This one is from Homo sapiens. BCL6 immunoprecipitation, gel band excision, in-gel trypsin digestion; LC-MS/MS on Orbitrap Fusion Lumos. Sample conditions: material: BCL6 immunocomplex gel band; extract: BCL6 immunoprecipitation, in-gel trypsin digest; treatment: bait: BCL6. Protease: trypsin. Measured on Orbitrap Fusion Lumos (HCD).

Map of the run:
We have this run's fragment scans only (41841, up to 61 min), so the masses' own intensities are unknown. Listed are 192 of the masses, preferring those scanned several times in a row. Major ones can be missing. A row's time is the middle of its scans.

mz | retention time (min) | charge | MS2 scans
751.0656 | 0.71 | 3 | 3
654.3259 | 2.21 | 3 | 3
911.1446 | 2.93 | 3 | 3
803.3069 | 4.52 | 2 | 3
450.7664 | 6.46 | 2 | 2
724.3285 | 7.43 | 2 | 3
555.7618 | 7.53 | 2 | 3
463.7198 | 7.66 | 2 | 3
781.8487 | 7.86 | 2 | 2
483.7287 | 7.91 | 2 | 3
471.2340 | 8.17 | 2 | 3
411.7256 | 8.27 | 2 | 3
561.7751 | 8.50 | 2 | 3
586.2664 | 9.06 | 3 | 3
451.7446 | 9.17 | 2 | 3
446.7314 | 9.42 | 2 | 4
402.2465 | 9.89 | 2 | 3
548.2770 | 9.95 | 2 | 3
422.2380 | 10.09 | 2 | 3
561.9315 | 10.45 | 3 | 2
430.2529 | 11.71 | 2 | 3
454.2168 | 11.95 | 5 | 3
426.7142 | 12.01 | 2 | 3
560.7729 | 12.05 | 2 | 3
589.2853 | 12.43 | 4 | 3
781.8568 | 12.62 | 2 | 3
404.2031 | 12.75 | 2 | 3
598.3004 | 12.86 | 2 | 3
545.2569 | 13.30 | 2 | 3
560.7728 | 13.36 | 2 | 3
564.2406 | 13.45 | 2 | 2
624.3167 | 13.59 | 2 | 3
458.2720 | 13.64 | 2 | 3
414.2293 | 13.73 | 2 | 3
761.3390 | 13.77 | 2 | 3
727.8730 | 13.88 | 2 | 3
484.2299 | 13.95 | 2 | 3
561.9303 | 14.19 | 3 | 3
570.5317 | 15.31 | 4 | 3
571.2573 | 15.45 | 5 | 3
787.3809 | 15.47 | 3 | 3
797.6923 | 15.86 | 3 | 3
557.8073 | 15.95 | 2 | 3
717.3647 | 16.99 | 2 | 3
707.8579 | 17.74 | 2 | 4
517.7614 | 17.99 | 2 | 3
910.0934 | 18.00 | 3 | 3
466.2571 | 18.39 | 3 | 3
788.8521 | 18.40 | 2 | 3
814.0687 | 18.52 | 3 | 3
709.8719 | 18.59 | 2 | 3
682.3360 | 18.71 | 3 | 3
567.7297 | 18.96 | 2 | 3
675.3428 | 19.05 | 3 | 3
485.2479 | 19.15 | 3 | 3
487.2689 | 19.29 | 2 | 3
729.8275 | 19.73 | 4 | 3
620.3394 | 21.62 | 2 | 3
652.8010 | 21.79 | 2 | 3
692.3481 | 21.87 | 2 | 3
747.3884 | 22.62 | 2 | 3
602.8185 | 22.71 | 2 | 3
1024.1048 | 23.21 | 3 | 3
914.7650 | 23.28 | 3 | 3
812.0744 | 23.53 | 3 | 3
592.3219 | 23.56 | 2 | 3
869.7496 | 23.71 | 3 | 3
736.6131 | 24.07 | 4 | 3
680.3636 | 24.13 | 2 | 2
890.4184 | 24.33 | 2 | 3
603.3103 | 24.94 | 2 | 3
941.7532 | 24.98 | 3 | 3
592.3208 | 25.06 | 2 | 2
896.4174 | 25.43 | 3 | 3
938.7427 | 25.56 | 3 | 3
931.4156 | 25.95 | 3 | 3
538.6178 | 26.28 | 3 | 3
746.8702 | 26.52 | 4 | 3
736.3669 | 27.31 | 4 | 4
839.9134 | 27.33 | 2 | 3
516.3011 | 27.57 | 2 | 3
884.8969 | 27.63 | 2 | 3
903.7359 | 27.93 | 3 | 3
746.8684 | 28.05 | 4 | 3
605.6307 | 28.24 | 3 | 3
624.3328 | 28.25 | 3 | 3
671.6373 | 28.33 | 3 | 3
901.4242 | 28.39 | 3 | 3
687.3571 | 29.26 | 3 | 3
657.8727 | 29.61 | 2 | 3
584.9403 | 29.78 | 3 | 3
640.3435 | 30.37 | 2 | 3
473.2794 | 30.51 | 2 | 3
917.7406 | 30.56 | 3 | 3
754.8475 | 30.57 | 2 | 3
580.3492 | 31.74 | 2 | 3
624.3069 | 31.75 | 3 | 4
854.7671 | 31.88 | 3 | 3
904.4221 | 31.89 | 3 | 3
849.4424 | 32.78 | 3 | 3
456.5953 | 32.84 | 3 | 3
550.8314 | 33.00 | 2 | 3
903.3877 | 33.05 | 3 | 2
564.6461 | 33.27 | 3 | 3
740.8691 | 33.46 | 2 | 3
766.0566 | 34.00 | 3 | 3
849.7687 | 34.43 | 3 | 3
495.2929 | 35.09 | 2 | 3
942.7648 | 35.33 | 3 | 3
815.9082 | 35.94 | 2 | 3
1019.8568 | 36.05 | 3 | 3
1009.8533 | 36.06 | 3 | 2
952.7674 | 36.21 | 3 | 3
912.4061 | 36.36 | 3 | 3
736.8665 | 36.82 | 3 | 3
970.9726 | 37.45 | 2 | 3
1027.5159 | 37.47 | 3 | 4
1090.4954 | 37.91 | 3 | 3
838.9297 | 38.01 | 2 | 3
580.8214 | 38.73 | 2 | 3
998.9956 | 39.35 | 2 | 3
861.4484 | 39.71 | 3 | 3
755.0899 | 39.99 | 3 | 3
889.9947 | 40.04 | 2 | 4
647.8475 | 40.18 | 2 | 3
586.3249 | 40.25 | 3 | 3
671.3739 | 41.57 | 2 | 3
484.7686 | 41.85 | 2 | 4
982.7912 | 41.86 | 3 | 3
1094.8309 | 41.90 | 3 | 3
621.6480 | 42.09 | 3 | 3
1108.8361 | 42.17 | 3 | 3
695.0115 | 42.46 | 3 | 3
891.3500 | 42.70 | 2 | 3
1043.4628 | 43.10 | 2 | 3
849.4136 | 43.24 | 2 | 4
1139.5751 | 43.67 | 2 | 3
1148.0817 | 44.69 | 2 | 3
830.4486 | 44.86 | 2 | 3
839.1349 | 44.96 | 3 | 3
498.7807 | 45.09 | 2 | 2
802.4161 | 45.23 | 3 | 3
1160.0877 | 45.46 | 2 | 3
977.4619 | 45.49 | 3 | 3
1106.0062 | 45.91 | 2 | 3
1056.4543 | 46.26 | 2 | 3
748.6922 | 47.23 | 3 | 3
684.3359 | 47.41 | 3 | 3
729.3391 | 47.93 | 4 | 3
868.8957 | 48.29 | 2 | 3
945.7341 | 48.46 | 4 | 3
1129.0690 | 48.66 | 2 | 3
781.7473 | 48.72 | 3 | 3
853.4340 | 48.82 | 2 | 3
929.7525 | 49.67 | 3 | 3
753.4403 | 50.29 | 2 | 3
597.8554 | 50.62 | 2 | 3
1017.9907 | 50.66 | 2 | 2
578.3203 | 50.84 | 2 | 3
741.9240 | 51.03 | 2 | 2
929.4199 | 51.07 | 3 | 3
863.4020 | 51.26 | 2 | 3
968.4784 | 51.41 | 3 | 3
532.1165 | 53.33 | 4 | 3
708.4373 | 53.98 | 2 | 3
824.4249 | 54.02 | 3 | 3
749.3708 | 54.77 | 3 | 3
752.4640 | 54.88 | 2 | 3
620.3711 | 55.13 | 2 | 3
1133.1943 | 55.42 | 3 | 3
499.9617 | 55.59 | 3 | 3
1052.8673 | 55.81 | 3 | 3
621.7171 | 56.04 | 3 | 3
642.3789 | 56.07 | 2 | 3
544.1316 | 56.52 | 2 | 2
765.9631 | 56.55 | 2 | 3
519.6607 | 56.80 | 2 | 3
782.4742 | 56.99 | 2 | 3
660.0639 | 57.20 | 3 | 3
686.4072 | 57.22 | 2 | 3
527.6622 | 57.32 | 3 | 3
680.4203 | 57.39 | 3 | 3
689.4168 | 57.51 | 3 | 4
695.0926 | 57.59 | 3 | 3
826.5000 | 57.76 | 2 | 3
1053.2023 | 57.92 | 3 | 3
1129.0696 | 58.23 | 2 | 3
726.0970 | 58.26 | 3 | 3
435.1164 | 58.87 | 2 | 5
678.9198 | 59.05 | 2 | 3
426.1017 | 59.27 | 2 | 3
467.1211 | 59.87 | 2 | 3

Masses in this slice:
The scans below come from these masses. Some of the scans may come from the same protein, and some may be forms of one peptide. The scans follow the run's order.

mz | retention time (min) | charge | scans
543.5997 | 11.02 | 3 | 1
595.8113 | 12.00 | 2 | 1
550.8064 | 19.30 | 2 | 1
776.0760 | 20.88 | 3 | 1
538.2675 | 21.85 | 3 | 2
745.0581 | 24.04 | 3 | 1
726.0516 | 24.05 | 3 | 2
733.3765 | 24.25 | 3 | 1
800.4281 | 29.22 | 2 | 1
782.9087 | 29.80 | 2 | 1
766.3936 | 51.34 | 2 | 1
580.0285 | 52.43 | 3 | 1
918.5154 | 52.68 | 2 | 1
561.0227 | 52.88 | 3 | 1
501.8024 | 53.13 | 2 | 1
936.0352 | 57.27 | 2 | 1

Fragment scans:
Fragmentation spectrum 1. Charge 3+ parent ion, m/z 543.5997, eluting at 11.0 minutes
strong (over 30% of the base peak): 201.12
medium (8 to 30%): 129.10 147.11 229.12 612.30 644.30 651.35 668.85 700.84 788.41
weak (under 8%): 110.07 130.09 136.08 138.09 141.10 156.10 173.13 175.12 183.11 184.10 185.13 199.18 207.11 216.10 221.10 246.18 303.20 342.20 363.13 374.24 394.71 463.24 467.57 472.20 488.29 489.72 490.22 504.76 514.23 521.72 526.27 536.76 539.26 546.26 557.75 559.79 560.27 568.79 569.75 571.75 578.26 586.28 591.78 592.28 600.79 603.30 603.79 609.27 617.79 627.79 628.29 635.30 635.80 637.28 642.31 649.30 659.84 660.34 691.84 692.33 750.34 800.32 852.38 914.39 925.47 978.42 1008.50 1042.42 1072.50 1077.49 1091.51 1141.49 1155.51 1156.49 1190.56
Top candidate: DLLSQM[Oxidation]HHYNAGVK
Posterior probability: 99%
Peak identities: {"y1+ +K": 147.11, "y2+ +V": 246.18, "y3+ +G": 303.20, "y4+ +A": 374.24, "y5+ +N": 488.29, "y6+ +Y": 651.35, "y7+ +H": 788.41, "y7++": 394.71, "y8+ +H": 925.47, "y8++": 463.24, "y9+ +M[Oxidation]": 1072.50, "y9++": 536.76, "y10++ +Q": 600.79, "y11++ +S": 644.30, "y12++ +L": 700.84, "y12+++": 467.57, "b2+ +DL": 229.12, "b3+ +L": 342.20, "y1-H2O+": 129.10, "y1-NH3+": 130.09, "y9-CH4SO+": 1008.50, "y9-CH4SO++": 504.76, "y10-CH4SO++": 568.79, "y10-NH3++": 592.28, "y11-CH4SO++": 612.30, "y11-H2O++": 635.30, "y12-CH4SO++": 668.85, "y12-H2O++": 691.84, "y12-NH3++": 692.33, "a2+": 201.12, "SQ internal": 216.10, "SQM[Oxidation] internal": 363.13, "immonium H": 110.07, "immonium Y": 136.08, "y11-H2O++ isotope": 635.80}

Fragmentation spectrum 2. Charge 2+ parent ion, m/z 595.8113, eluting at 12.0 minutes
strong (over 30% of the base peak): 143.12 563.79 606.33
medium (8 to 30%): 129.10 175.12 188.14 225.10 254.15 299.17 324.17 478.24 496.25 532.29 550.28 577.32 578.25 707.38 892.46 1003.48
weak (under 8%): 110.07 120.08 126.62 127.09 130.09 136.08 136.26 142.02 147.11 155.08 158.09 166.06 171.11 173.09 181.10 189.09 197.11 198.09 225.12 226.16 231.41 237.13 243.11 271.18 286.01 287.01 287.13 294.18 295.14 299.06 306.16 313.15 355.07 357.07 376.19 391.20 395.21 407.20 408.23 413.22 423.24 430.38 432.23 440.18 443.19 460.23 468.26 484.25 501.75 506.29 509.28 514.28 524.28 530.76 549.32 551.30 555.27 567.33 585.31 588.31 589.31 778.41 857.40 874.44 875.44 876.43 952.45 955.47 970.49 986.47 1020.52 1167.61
Top candidate: [Carbamidomethyl]-LQNATPTNFK
Posterior probability: 90%
Peak identities: {"y1+ +K": 147.11, "y2+ +F": 294.18, "y3+ +N": 408.23, "y4+ +T": 509.28, "y5+ +P": 606.33, "y6+ +T": 707.38, "y7+ +A": 778.41, "y8+ +N": 892.46, "y9+ +Q": 1020.52, "b1+ +[Carbamidomethyl]-L": 171.11, "b2+ +Q": 299.17, "b3+ +N": 413.22, "b4+ +A": 484.25, "b5+ +T": 585.31, "y1-H2O+": 129.10, "y1-NH3+": 130.09, "y5-H2O+": 588.31, "y5-NH3+": 589.31, "y8-H2O+": 874.44, "y9-NH3+": 1003.48, "y9-H2O++": 501.75, "b3-H2O+": 395.21, "a1+": 143.12, "a2+": 271.18, "PTN-H2O internal": 295.14, "PTN internal": 313.15, "immonium F": 120.08, "y8-H2O+ isotope": 875.44}

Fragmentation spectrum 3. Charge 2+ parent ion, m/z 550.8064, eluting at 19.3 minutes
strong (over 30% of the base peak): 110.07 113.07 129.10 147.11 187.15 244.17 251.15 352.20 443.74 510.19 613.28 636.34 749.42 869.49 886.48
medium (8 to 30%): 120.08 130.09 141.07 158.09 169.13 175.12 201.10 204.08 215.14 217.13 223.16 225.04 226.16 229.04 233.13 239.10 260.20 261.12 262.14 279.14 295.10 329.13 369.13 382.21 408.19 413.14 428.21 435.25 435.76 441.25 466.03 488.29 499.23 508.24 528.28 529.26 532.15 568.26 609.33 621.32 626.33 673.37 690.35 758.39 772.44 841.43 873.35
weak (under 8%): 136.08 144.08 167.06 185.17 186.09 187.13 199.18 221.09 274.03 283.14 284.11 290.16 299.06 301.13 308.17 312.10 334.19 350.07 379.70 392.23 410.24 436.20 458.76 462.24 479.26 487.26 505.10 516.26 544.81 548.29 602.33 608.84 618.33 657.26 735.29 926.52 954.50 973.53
Top candidate: TIHLPEQLK with a sodium ion in place of a proton (+21.982 Da) (unlocalised)
Posterior probability: 90%
Peak identities: {"y1+ +K": 147.11, "y2+ +L": 260.20, "y5+ +PE[Cation:Na]Q": 636.34, "y6+ +L": 749.42, "y7+ +H": 886.48, "y7++": 443.74, "b2+ +TI": 215.14, "b3+ +H": 352.20, "b7+": 841.43, "b8+ +L": 954.50, "y1-H2O+": 129.10, "y1-NH3+": 130.09, "y5-H2O+": 618.33, "b3-H2O+": 334.19, "a2+": 187.15, "HLPE[Cation:Na] internal": 499.23, "immonium H": 110.07}

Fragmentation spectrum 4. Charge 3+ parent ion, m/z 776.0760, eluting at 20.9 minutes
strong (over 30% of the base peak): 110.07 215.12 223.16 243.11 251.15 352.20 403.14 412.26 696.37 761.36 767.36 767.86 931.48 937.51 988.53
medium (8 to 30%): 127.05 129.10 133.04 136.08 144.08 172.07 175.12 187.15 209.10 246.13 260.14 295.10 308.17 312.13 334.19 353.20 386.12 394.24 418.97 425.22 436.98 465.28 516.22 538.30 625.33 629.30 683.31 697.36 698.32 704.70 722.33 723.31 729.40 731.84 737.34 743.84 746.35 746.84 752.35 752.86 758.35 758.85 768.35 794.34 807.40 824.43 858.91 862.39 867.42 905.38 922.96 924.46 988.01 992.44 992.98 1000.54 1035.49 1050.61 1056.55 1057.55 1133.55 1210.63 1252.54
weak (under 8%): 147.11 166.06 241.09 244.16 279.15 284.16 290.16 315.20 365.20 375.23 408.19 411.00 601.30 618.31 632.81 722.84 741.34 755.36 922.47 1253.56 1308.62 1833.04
Top candidate: TIHLPEQLKEDGTLPTNNRK, carrying a sodium ion in place of a proton (+21.982 Da) at an undetermined site
Posterior probability: 40%
Peak identities: {"y1+ +K": 147.11, "y6+": 729.40, "y6++": 365.20, "y9+ +GTL": 1000.54, "y16++": 931.48, "y17++ +L": 988.01, "y18++ +H": 1056.55, "y18+++": 704.70, "b3+ +TIH": 352.20, "b4+ +L": 465.28, "y1-H2O+": 129.10, "y16-H2O++": 922.47, "y16-NH3++": 922.96, "b3-H2O+": 334.19, "a2+": 187.15, "immonium H": 110.07}

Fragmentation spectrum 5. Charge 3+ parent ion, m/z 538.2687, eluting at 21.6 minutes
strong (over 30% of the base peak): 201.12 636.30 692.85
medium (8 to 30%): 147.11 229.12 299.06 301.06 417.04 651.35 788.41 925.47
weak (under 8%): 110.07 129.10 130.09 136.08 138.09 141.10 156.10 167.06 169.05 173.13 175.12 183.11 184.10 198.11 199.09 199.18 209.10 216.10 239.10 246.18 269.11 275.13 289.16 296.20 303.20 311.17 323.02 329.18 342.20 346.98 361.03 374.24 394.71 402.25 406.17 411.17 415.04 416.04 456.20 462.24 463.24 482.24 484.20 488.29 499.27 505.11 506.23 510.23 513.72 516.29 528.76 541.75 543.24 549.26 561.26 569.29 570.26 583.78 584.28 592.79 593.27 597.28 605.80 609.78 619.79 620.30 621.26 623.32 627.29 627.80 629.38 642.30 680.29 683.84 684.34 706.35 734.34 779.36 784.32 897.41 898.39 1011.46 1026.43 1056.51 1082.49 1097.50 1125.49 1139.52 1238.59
Against scan 1, the neutral mass is about 15.99 Da lighter. The peaks in common include scan 1's y3+, y4+, y5+, y6+, y7+, y7++, y8+ and y8++. Shifted by that mass, divided by the ion's charge: scan 1's y9+ to 1056.51, y9++ to 528.76, y10++ to 592.79, y11++ to 636.30, y12++ to 692.85.
Top candidate: DLLSQMHHYNAGVK
Posterior probability: 99%
Peak identities: {"y1+ +K": 147.11, "y2+ +V": 246.18, "y3+ +G": 303.20, "y4+ +A": 374.24, "y5+ +N": 488.29, "y6+ +Y": 651.35, "y7+ +H": 788.41, "y7++": 394.71, "y8+ +H": 925.47, "y8++": 463.24, "y9+ +M": 1056.51, "y9++": 528.76, "y10++ +Q": 592.79, "y11++ +S": 636.30, "y12++ +L": 692.85, "y12+++": 462.24, "b2+ +DL": 229.12, "b3+ +L": 342.20, "y1-H2O+": 129.10, "y1-NH3+": 130.09, "y10-NH3++": 584.28, "y11-NH3++": 627.80, "y12-H2O++": 683.84, "y12-NH3++": 684.34, "a2+": 201.12, "SQ internal": 216.10, "MH internal": 269.11, "HH internal": 275.13, "LSQ-H2O internal": 311.17, "LSQ internal": 329.18, "YNAG internal": 406.17, "SQMH internal": 484.20, "immonium H": 110.07, "immonium Y": 136.08}

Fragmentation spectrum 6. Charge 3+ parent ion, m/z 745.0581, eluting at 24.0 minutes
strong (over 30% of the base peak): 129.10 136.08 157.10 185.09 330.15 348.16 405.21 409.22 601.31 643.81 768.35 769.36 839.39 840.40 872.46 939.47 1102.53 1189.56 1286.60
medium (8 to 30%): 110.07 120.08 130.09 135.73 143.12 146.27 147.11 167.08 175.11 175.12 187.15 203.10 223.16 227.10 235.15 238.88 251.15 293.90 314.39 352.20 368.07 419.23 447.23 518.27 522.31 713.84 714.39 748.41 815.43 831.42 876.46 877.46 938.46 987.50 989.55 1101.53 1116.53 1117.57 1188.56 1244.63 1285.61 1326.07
Top candidate: TIH[Carbamidomethyl]LPEQLKEDGTLPTNNR
Posterior probability: 45%
Alternative assignments: [Carbamidomethyl]-TIHLPEQLKEDGTLPTNNR (20%)
Peak identities for the leading candidate: {"y1+ +R": 175.12, "y5+": 601.31, "y6+ +L": 714.39, "y7+ +T": 815.43, "y8+ +G": 872.46, "y9+ +D": 987.50, "y10+ +E": 1116.53, "y11+ +K": 1244.63, "b3+ +TIH[Carbamidomethyl]": 409.22, "b4+ +L": 522.31, "b6+ +PE": 748.41, "b7+ +Q": 876.46, "b8+ +L": 989.55, "a2+": 187.15, "immonium H": 110.07}

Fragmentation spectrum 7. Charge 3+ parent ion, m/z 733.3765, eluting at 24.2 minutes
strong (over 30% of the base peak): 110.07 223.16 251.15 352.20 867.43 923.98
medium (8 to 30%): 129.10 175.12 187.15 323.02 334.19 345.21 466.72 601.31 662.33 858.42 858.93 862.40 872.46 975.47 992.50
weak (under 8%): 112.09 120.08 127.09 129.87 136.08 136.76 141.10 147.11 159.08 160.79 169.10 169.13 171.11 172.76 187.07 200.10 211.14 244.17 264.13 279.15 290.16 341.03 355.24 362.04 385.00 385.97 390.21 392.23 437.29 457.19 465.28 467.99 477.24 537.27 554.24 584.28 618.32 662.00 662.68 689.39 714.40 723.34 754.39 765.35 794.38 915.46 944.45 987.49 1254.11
Top candidate: TIHLPEQLKEDGTLPTNNR and a sodium ion in place of a proton (+21.982 Da), position not fixed by the fragments
Posterior probability: 90%
Peak identities: {"y1+ +R": 175.12, "y5+": 601.31, "y6+ +L": 714.40, "y8+ +GT": 872.46, "y9+ +D": 987.49, "y13++": 754.39, "y15++ +PE": 867.43, "y16++ +L": 923.98, "y17++ +H": 992.50, "y17+++": 662.00, "b3+ +TIH": 352.20, "b4+ +L": 465.28, "y5-NH3+": 584.28, "y15-H2O++": 858.42, "y15-NH3++": 858.93, "y16-NH3++": 915.46, "b3-H2O+": 334.19, "a2+": 187.15, "GT internal": 159.08, "LP internal": 211.14, "IH-CO internal": 223.16, "IH internal": 251.15, "immonium H": 110.07, "immonium R-NH3": 112.09, "y17+++ isotope": 662.33}

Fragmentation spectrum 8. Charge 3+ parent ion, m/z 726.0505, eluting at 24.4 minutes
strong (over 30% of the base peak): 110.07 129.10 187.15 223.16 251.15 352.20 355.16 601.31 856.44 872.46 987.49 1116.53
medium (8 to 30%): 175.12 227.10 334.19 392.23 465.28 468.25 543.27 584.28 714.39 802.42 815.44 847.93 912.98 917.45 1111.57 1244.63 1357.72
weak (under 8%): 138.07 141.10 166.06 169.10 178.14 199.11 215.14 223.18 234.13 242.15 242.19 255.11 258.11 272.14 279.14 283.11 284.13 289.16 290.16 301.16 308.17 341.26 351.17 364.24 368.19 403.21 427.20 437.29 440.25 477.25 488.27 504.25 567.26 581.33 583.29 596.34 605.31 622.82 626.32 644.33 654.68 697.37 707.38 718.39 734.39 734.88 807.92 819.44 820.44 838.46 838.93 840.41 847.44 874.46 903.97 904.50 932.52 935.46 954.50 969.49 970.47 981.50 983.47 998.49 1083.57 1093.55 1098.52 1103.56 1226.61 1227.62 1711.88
Relative to scan 7, this peptide measures about 21.98 Da lighter. Recurring here: that scan's b3+, b4+, y1+, y5+, y6+, y8+ and y9+. Shifted by that mass, divided by the ion's charge: that scan's y15++ to 856.44, y16++ to 912.98, y17+++ to 654.68.
Top candidate: TIHLPEQLKEDGTLPTNNR
Posterior probability: 99%
Peak identities: {"y1+ +R": 175.12, "y2+ +N": 289.16, "y3+ +N": 403.21, "y4+ +T": 504.25, "y5+ +P": 601.31, "y5++": 301.16, "y6+ +L": 714.39, "y7+ +T": 815.44, "y8+ +G": 872.46, "y9+ +D": 987.49, "y10+ +E": 1116.53, "y11+ +K": 1244.63, "y11++": 622.82, "y12+ +L": 1357.72, "y14++ +EQ": 807.92, "y15+ +P": 1711.88, "y15++": 856.44, "y16++ +L": 912.98, "y17+++ +H": 654.68, "b2+ +TI": 215.14, "b3+ +H": 352.20, "b4+ +L": 465.28, "b7+ +PEQ": 819.44, "b8+ +L": 932.52, "y2-NH3+": 272.14, "y5-H2O+": 583.29, "y5-NH3+": 584.28, "y6-NH3+": 697.37, "y9-H2O+": 969.49, "y9-NH3+": 970.47, "y10-H2O+": 1098.52, "y11-H2O+": 1226.61, "y13-H2O++": 734.39, "y13-NH3++": 734.88, "y15-H2O++": 847.44, "y15-NH3++": 847.93, "y16-H2O++": 903.97, "b3-H2O+": 334.19, "a2+": 187.15, "a4+": 437.29, "PT internal": 199.11, "IH-CO internal": 223.16, "PE internal": 227.10, "QL internal": 242.15, "LK internal": 242.19, "IH internal": 251.15, "EQ internal": 258.11, "PEQ internal": 355.16, "IHL internal": 364.24, "PTNN internal": 427.20, "LPEQ internal": 468.25, "HLPE internal": 477.25, "PEQLK internal": 596.34, "immonium H": 110.07, "y11-H2O+ isotope": 1227.62}

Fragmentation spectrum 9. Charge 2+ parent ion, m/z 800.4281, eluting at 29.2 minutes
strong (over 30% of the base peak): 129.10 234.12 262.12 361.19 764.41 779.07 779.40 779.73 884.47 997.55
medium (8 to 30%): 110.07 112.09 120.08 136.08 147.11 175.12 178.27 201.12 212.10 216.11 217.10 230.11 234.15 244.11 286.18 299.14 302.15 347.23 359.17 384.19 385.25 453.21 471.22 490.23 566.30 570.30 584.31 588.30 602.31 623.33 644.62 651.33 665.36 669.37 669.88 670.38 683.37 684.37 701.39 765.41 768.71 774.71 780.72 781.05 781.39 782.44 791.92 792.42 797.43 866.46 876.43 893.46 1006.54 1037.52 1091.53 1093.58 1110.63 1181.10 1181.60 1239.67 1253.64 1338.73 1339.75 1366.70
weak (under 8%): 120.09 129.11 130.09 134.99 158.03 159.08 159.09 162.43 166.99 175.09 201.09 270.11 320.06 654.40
Top candidate: NFVELISH[Carbamidomethyl]QQLSK
Posterior probability: 70%
Peak identities: {"y1+ +K": 147.11, "y2+ +S": 234.15, "y3+ +L": 347.23, "y6+ +H[Carbamidomethyl]QQ": 797.43, "y7+ +S": 884.47, "y8+ +I": 997.55, "y9+ +L": 1110.63, "y10+ +E": 1239.67, "y11+ +V": 1338.73, "y11++": 669.88, "b2+ +NF": 262.12, "b3+ +V": 361.19, "b4+ +E": 490.23, "b10+": 1253.64, "b11+ +L": 1366.70, "y1-H2O+": 129.10, "y1-NH3+": 130.09, "y7-H2O+": 866.46, "b2-H2O+": 244.11, "a2+": 234.12, "p-NH3++": 791.92, "IS internal": 201.12, "immonium H": 110.07, "immonium F": 120.08, "p-NH3++ isotope": 792.42, "y11+ isotope": 1339.75}

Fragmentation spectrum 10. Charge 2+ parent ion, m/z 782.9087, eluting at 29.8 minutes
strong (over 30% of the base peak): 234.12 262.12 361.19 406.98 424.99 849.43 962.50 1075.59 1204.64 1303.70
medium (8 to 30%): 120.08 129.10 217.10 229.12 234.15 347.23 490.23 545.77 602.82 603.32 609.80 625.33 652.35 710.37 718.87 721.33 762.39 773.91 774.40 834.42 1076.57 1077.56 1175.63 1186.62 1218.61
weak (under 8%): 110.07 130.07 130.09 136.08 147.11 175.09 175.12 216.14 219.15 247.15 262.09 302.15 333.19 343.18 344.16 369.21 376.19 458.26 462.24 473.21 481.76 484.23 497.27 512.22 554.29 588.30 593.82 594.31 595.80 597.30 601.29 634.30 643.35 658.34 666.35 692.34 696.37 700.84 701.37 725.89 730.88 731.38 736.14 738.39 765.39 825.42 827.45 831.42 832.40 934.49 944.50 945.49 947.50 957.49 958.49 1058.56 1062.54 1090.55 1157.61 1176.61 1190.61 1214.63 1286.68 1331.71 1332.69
Top candidate: unidentified

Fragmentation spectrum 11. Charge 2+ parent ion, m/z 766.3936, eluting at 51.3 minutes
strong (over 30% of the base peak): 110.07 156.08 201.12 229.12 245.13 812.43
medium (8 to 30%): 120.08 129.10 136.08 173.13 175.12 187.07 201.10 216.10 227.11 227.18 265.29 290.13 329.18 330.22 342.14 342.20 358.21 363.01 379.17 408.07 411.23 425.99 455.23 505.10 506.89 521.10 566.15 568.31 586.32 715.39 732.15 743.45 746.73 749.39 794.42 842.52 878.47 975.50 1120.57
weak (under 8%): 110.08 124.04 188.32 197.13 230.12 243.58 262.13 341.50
Top candidate: DLLSQYPFIIDAH
Posterior probability: 99%
Peak identities: {"y1+ +H": 156.08, "y2+ +A": 227.11, "y3+ +D": 342.14, "y4+ +I": 455.23, "y5+ +I": 568.31, "y6+ +F": 715.39, "y7+ +P": 812.43, "y8+ +Y": 975.50, "b2+ +DL": 229.12, "b3+ +L": 342.20, "y7-H2O+": 794.42, "b4-H2O+": 411.23, "a2+": 201.12, "DA internal": 187.07, "SQ internal": 216.10, "LL internal": 227.18, "PF internal": 245.13, "LSQ internal": 329.18, "PFI internal": 358.21, "PFIID internal": 586.32, "immonium H": 110.07, "immonium F": 120.08, "immonium Y": 136.08}

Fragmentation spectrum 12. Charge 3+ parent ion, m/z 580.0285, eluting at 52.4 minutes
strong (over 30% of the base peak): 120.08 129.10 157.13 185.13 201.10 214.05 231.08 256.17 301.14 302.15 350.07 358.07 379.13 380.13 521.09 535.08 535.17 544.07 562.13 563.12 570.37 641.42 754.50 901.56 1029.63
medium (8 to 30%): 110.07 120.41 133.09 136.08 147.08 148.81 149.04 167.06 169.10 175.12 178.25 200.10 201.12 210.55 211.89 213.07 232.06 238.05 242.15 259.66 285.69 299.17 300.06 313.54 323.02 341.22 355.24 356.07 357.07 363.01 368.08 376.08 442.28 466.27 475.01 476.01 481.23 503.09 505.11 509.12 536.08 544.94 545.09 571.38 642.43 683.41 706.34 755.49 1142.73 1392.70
Top candidate: LAAVQLLQFLAPK[Carbamidomethyl]IR
Posterior probability: 70%
Peak identities: {"y1+ +R": 175.12, "y4+ +PK[Carbamidomethyl]I": 570.37, "y4++": 285.69, "y5+ +A": 641.42, "y6+ +L": 754.50, "y7+ +F": 901.56, "y8+ +Q": 1029.63, "b2+ +LA": 185.13, "b3+ +A": 256.17, "b4+ +V": 355.24, "b5-NH3+": 466.27, "a2+": 157.13, "AAV internal": 242.15, "AVQ internal": 299.17, "VQL internal": 341.22, "immonium F": 120.08}

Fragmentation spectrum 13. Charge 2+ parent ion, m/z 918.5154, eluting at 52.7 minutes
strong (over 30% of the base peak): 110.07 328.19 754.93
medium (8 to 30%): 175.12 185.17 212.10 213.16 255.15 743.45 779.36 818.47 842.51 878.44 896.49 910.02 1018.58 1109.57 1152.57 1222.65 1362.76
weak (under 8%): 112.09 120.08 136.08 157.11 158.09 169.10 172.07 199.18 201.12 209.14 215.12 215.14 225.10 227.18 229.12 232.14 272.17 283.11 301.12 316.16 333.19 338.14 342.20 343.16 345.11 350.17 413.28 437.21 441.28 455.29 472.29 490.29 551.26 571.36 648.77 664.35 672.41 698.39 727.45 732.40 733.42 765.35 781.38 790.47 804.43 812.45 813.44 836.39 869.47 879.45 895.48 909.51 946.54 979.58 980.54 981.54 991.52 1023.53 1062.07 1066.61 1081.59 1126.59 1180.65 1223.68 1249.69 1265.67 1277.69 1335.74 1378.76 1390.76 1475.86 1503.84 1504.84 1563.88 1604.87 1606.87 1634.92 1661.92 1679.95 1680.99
Top candidate: VLDILLEQYPALITGR with a sodium ion in place of a proton (+21.982 Da); the site is not settled
Posterior probability: 90%
Peak identities: {"y1+ +R": 175.12, "y2+ +G": 232.14, "y3+ +T": 333.19, "y7+": 727.45, "y9+ +QY": 1018.58, "y12++ +LLE[Cation:Na]": 698.39, "y13++ +I": 754.93, "y14++ +D": 812.45, "b2+ +VL": 213.16, "b3+ +D": 328.19, "b4+ +I": 441.28, "b7+ +LLE[Cation:Na]": 818.47, "b8+ +Q": 946.54, "b11+ +YPA": 1277.69, "b12+ +L": 1390.76, "b13+ +I": 1503.84, "b14+ +T": 1604.87, "b15+ +G": 1661.92, "y1-H2O+": 157.11, "y1-NH3+": 158.09, "y2-NH3+": 215.12, "y3-NH3+": 316.16, "y10-NH3+": 1152.57, "y11-NH3+": 1265.67, "y12-NH3+": 1378.76, "y14-NH3+": 1606.87, "a2+": 185.17, "a4+": 413.28, "a7+": 790.47, "a11+": 1249.69, "a12+": 1362.76, "a13+": 1475.86, "p-H2O++": 909.51, "p-NH3++": 910.02, "PA internal": 169.10, "IL-CO internal": 199.18, "LD-CO internal": 201.12, "IT internal": 215.14, "IL internal": 227.18, "LD internal": 229.12, "LDI internal": 342.20, "LDIL internal": 455.29, "immonium R-NH3": 112.09, "immonium Y": 136.08, "b13+ isotope": 1504.84}

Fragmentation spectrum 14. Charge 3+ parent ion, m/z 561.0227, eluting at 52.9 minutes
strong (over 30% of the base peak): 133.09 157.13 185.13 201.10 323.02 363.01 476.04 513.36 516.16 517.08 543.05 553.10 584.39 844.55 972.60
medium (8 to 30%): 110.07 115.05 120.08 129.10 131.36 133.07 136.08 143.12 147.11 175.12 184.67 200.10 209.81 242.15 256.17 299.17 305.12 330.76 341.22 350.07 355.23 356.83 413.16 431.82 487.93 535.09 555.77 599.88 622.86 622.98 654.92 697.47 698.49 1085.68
Top candidate: LAAVQLLQFLAPKIR
Posterior probability: 99%
Peak identities: {"y1+ +R": 175.12, "y4+ +PKI": 513.36, "y5+ +A": 584.39, "y6+ +L": 697.47, "y7+ +F": 844.55, "y8+ +Q": 972.60, "y9+ +L": 1085.68, "y10++ +L": 599.88, "b2+ +LA": 185.13, "b3+ +A": 256.17, "b4+ +V": 355.23, "a2+": 157.13, "AAV internal": 242.15, "AVQ internal": 299.17, "VQL internal": 341.22, "immonium F": 120.08}

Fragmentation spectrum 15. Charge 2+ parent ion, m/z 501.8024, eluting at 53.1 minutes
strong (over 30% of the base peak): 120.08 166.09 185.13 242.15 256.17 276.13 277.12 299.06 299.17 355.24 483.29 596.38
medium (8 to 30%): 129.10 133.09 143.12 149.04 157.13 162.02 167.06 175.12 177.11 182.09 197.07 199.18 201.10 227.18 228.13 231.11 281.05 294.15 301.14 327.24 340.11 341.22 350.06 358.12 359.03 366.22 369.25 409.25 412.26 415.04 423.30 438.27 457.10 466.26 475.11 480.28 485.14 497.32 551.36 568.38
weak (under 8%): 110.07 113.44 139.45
Compared with scan 14, this peptide measures about 678.46 Da lighter. Recurring here: that scan's b2+, b3+ and b4+. Moved by the same mass: scan 14's y7+ to 166.09 (y1+ here), y8+ to 294.15 (y2+ here).
Top candidate: LAAVQLLQF
Posterior probability: 99%
Peak identities: {"y1+ +F": 166.09, "y2+ +Q": 294.15, "b2+ +LA": 185.13, "b3+ +A": 256.17, "b4+ +V": 355.24, "b5+ +Q": 483.29, "b6+ +L": 596.38, "y2-H2O+": 276.13, "y2-NH3+": 277.12, "b5-NH3+": 466.26, "a2+": 157.13, "a4+": 327.24, "a6+": 568.38, "AAV internal": 242.15, "AVQ internal": 299.17, "VQL internal": 341.22, "AVQL internal": 412.26, "immonium F": 120.08}

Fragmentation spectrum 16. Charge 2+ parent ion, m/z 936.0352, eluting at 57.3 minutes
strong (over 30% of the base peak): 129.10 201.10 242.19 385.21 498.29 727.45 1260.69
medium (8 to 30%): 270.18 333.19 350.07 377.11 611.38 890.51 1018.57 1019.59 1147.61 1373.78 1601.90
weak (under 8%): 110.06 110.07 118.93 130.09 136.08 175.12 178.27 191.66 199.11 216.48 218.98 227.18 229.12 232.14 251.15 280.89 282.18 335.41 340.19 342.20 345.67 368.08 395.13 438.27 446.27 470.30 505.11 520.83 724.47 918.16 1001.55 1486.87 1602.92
Relative to scan 13, this peptide measures about 35.04 Da heavier. Recurring here: scan 13's y1+, y2+, y3+, y7+ and y9+.
Top candidate: [Carbamidomethyl]-VLDILLEQYPALITGR
Posterior probability: 70%
Peak identities: {"y1+ +R": 175.12, "y2+ +G": 232.14, "y3+ +T": 333.19, "y4+ +I": 446.27, "y7+ +PAL": 727.45, "y8+ +Y": 890.51, "y9+ +Q": 1018.57, "y10+ +E": 1147.61, "y11+ +L": 1260.69, "y12+ +L": 1373.78, "y13+ +I": 1486.87, "y14+ +D": 1601.90, "b2+ +[Carbamidomethyl]-VL": 270.18, "b3+ +D": 385.21, "b4+ +I": 498.29, "b5+ +L": 611.38, "y9-NH3+": 1001.55, "a1+": 129.10, "a2+": 242.19, "a4+": 470.30, "LD internal": 229.12, "PAL internal": 282.18, "LDI internal": 342.20, "immonium Y": 136.08}

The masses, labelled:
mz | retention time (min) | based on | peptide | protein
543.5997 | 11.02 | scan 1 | DLLSQM[Oxidation]HHYNAGVK | TEX10
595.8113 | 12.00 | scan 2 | [Carbamidomethyl]-LQNATPTNFK | TEX10
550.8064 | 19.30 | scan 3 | TIHLPEQLK + a sodium ion in place of a proton (+21.982 Da) (site open) | TEX10
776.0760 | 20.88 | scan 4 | TIHLPEQLKEDGTLPTNNRK with a sodium ion in place of a proton (+21.982 Da) (unlocalised) (only a guess) | TEX10, if the peptide is right
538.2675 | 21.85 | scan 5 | DLLSQMHHYNAGVK | TEX10
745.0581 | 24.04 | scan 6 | TIH[Carbamidomethyl]LPEQLKEDGTLPTNNR (only a guess) | TEX10, if the peptide is right
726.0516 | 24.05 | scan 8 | TIHLPEQLKEDGTLPTNNR | TEX10
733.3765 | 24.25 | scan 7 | TIHLPEQLKEDGTLPTNNR, carrying a sodium ion in place of a proton (+21.982 Da) at an undetermined site | TEX10
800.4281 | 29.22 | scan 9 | NFVELISH[Carbamidomethyl]QQLSK (uncertain) | TEX10, if the peptide is right
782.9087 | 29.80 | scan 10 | unknown | -
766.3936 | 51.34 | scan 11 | DLLSQYPFIIDAH | TEX10
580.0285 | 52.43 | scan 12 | LAAVQLLQFLAPK[Carbamidomethyl]IR (uncertain) | TEX10, if the peptide is right
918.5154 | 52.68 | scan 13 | VLDILLEQYPALITGR plus a sodium ion in place of a proton (+21.982 Da), site not determined | TEX10
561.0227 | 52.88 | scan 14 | LAAVQLLQFLAPKIR | TEX10
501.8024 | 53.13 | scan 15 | LAAVQLLQF | TEX10
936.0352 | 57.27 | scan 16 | [Carbamidomethyl]-VLDILLEQYPALITGR (uncertain) | TEX10, if the peptide is right

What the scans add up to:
- Scans 1, 2, 3, 5, 7, 8, 11, 13, 14 and 15: 8 peptides of Testis-expressed protein 10 (TEX10, Q9NXF1). These scans cover residues 25-34, 37-55, 61-74, 83-95, 116-130 and 163-178 of its 929 residues. Scans 4, 6, 9, 12 and 16 may belong here too.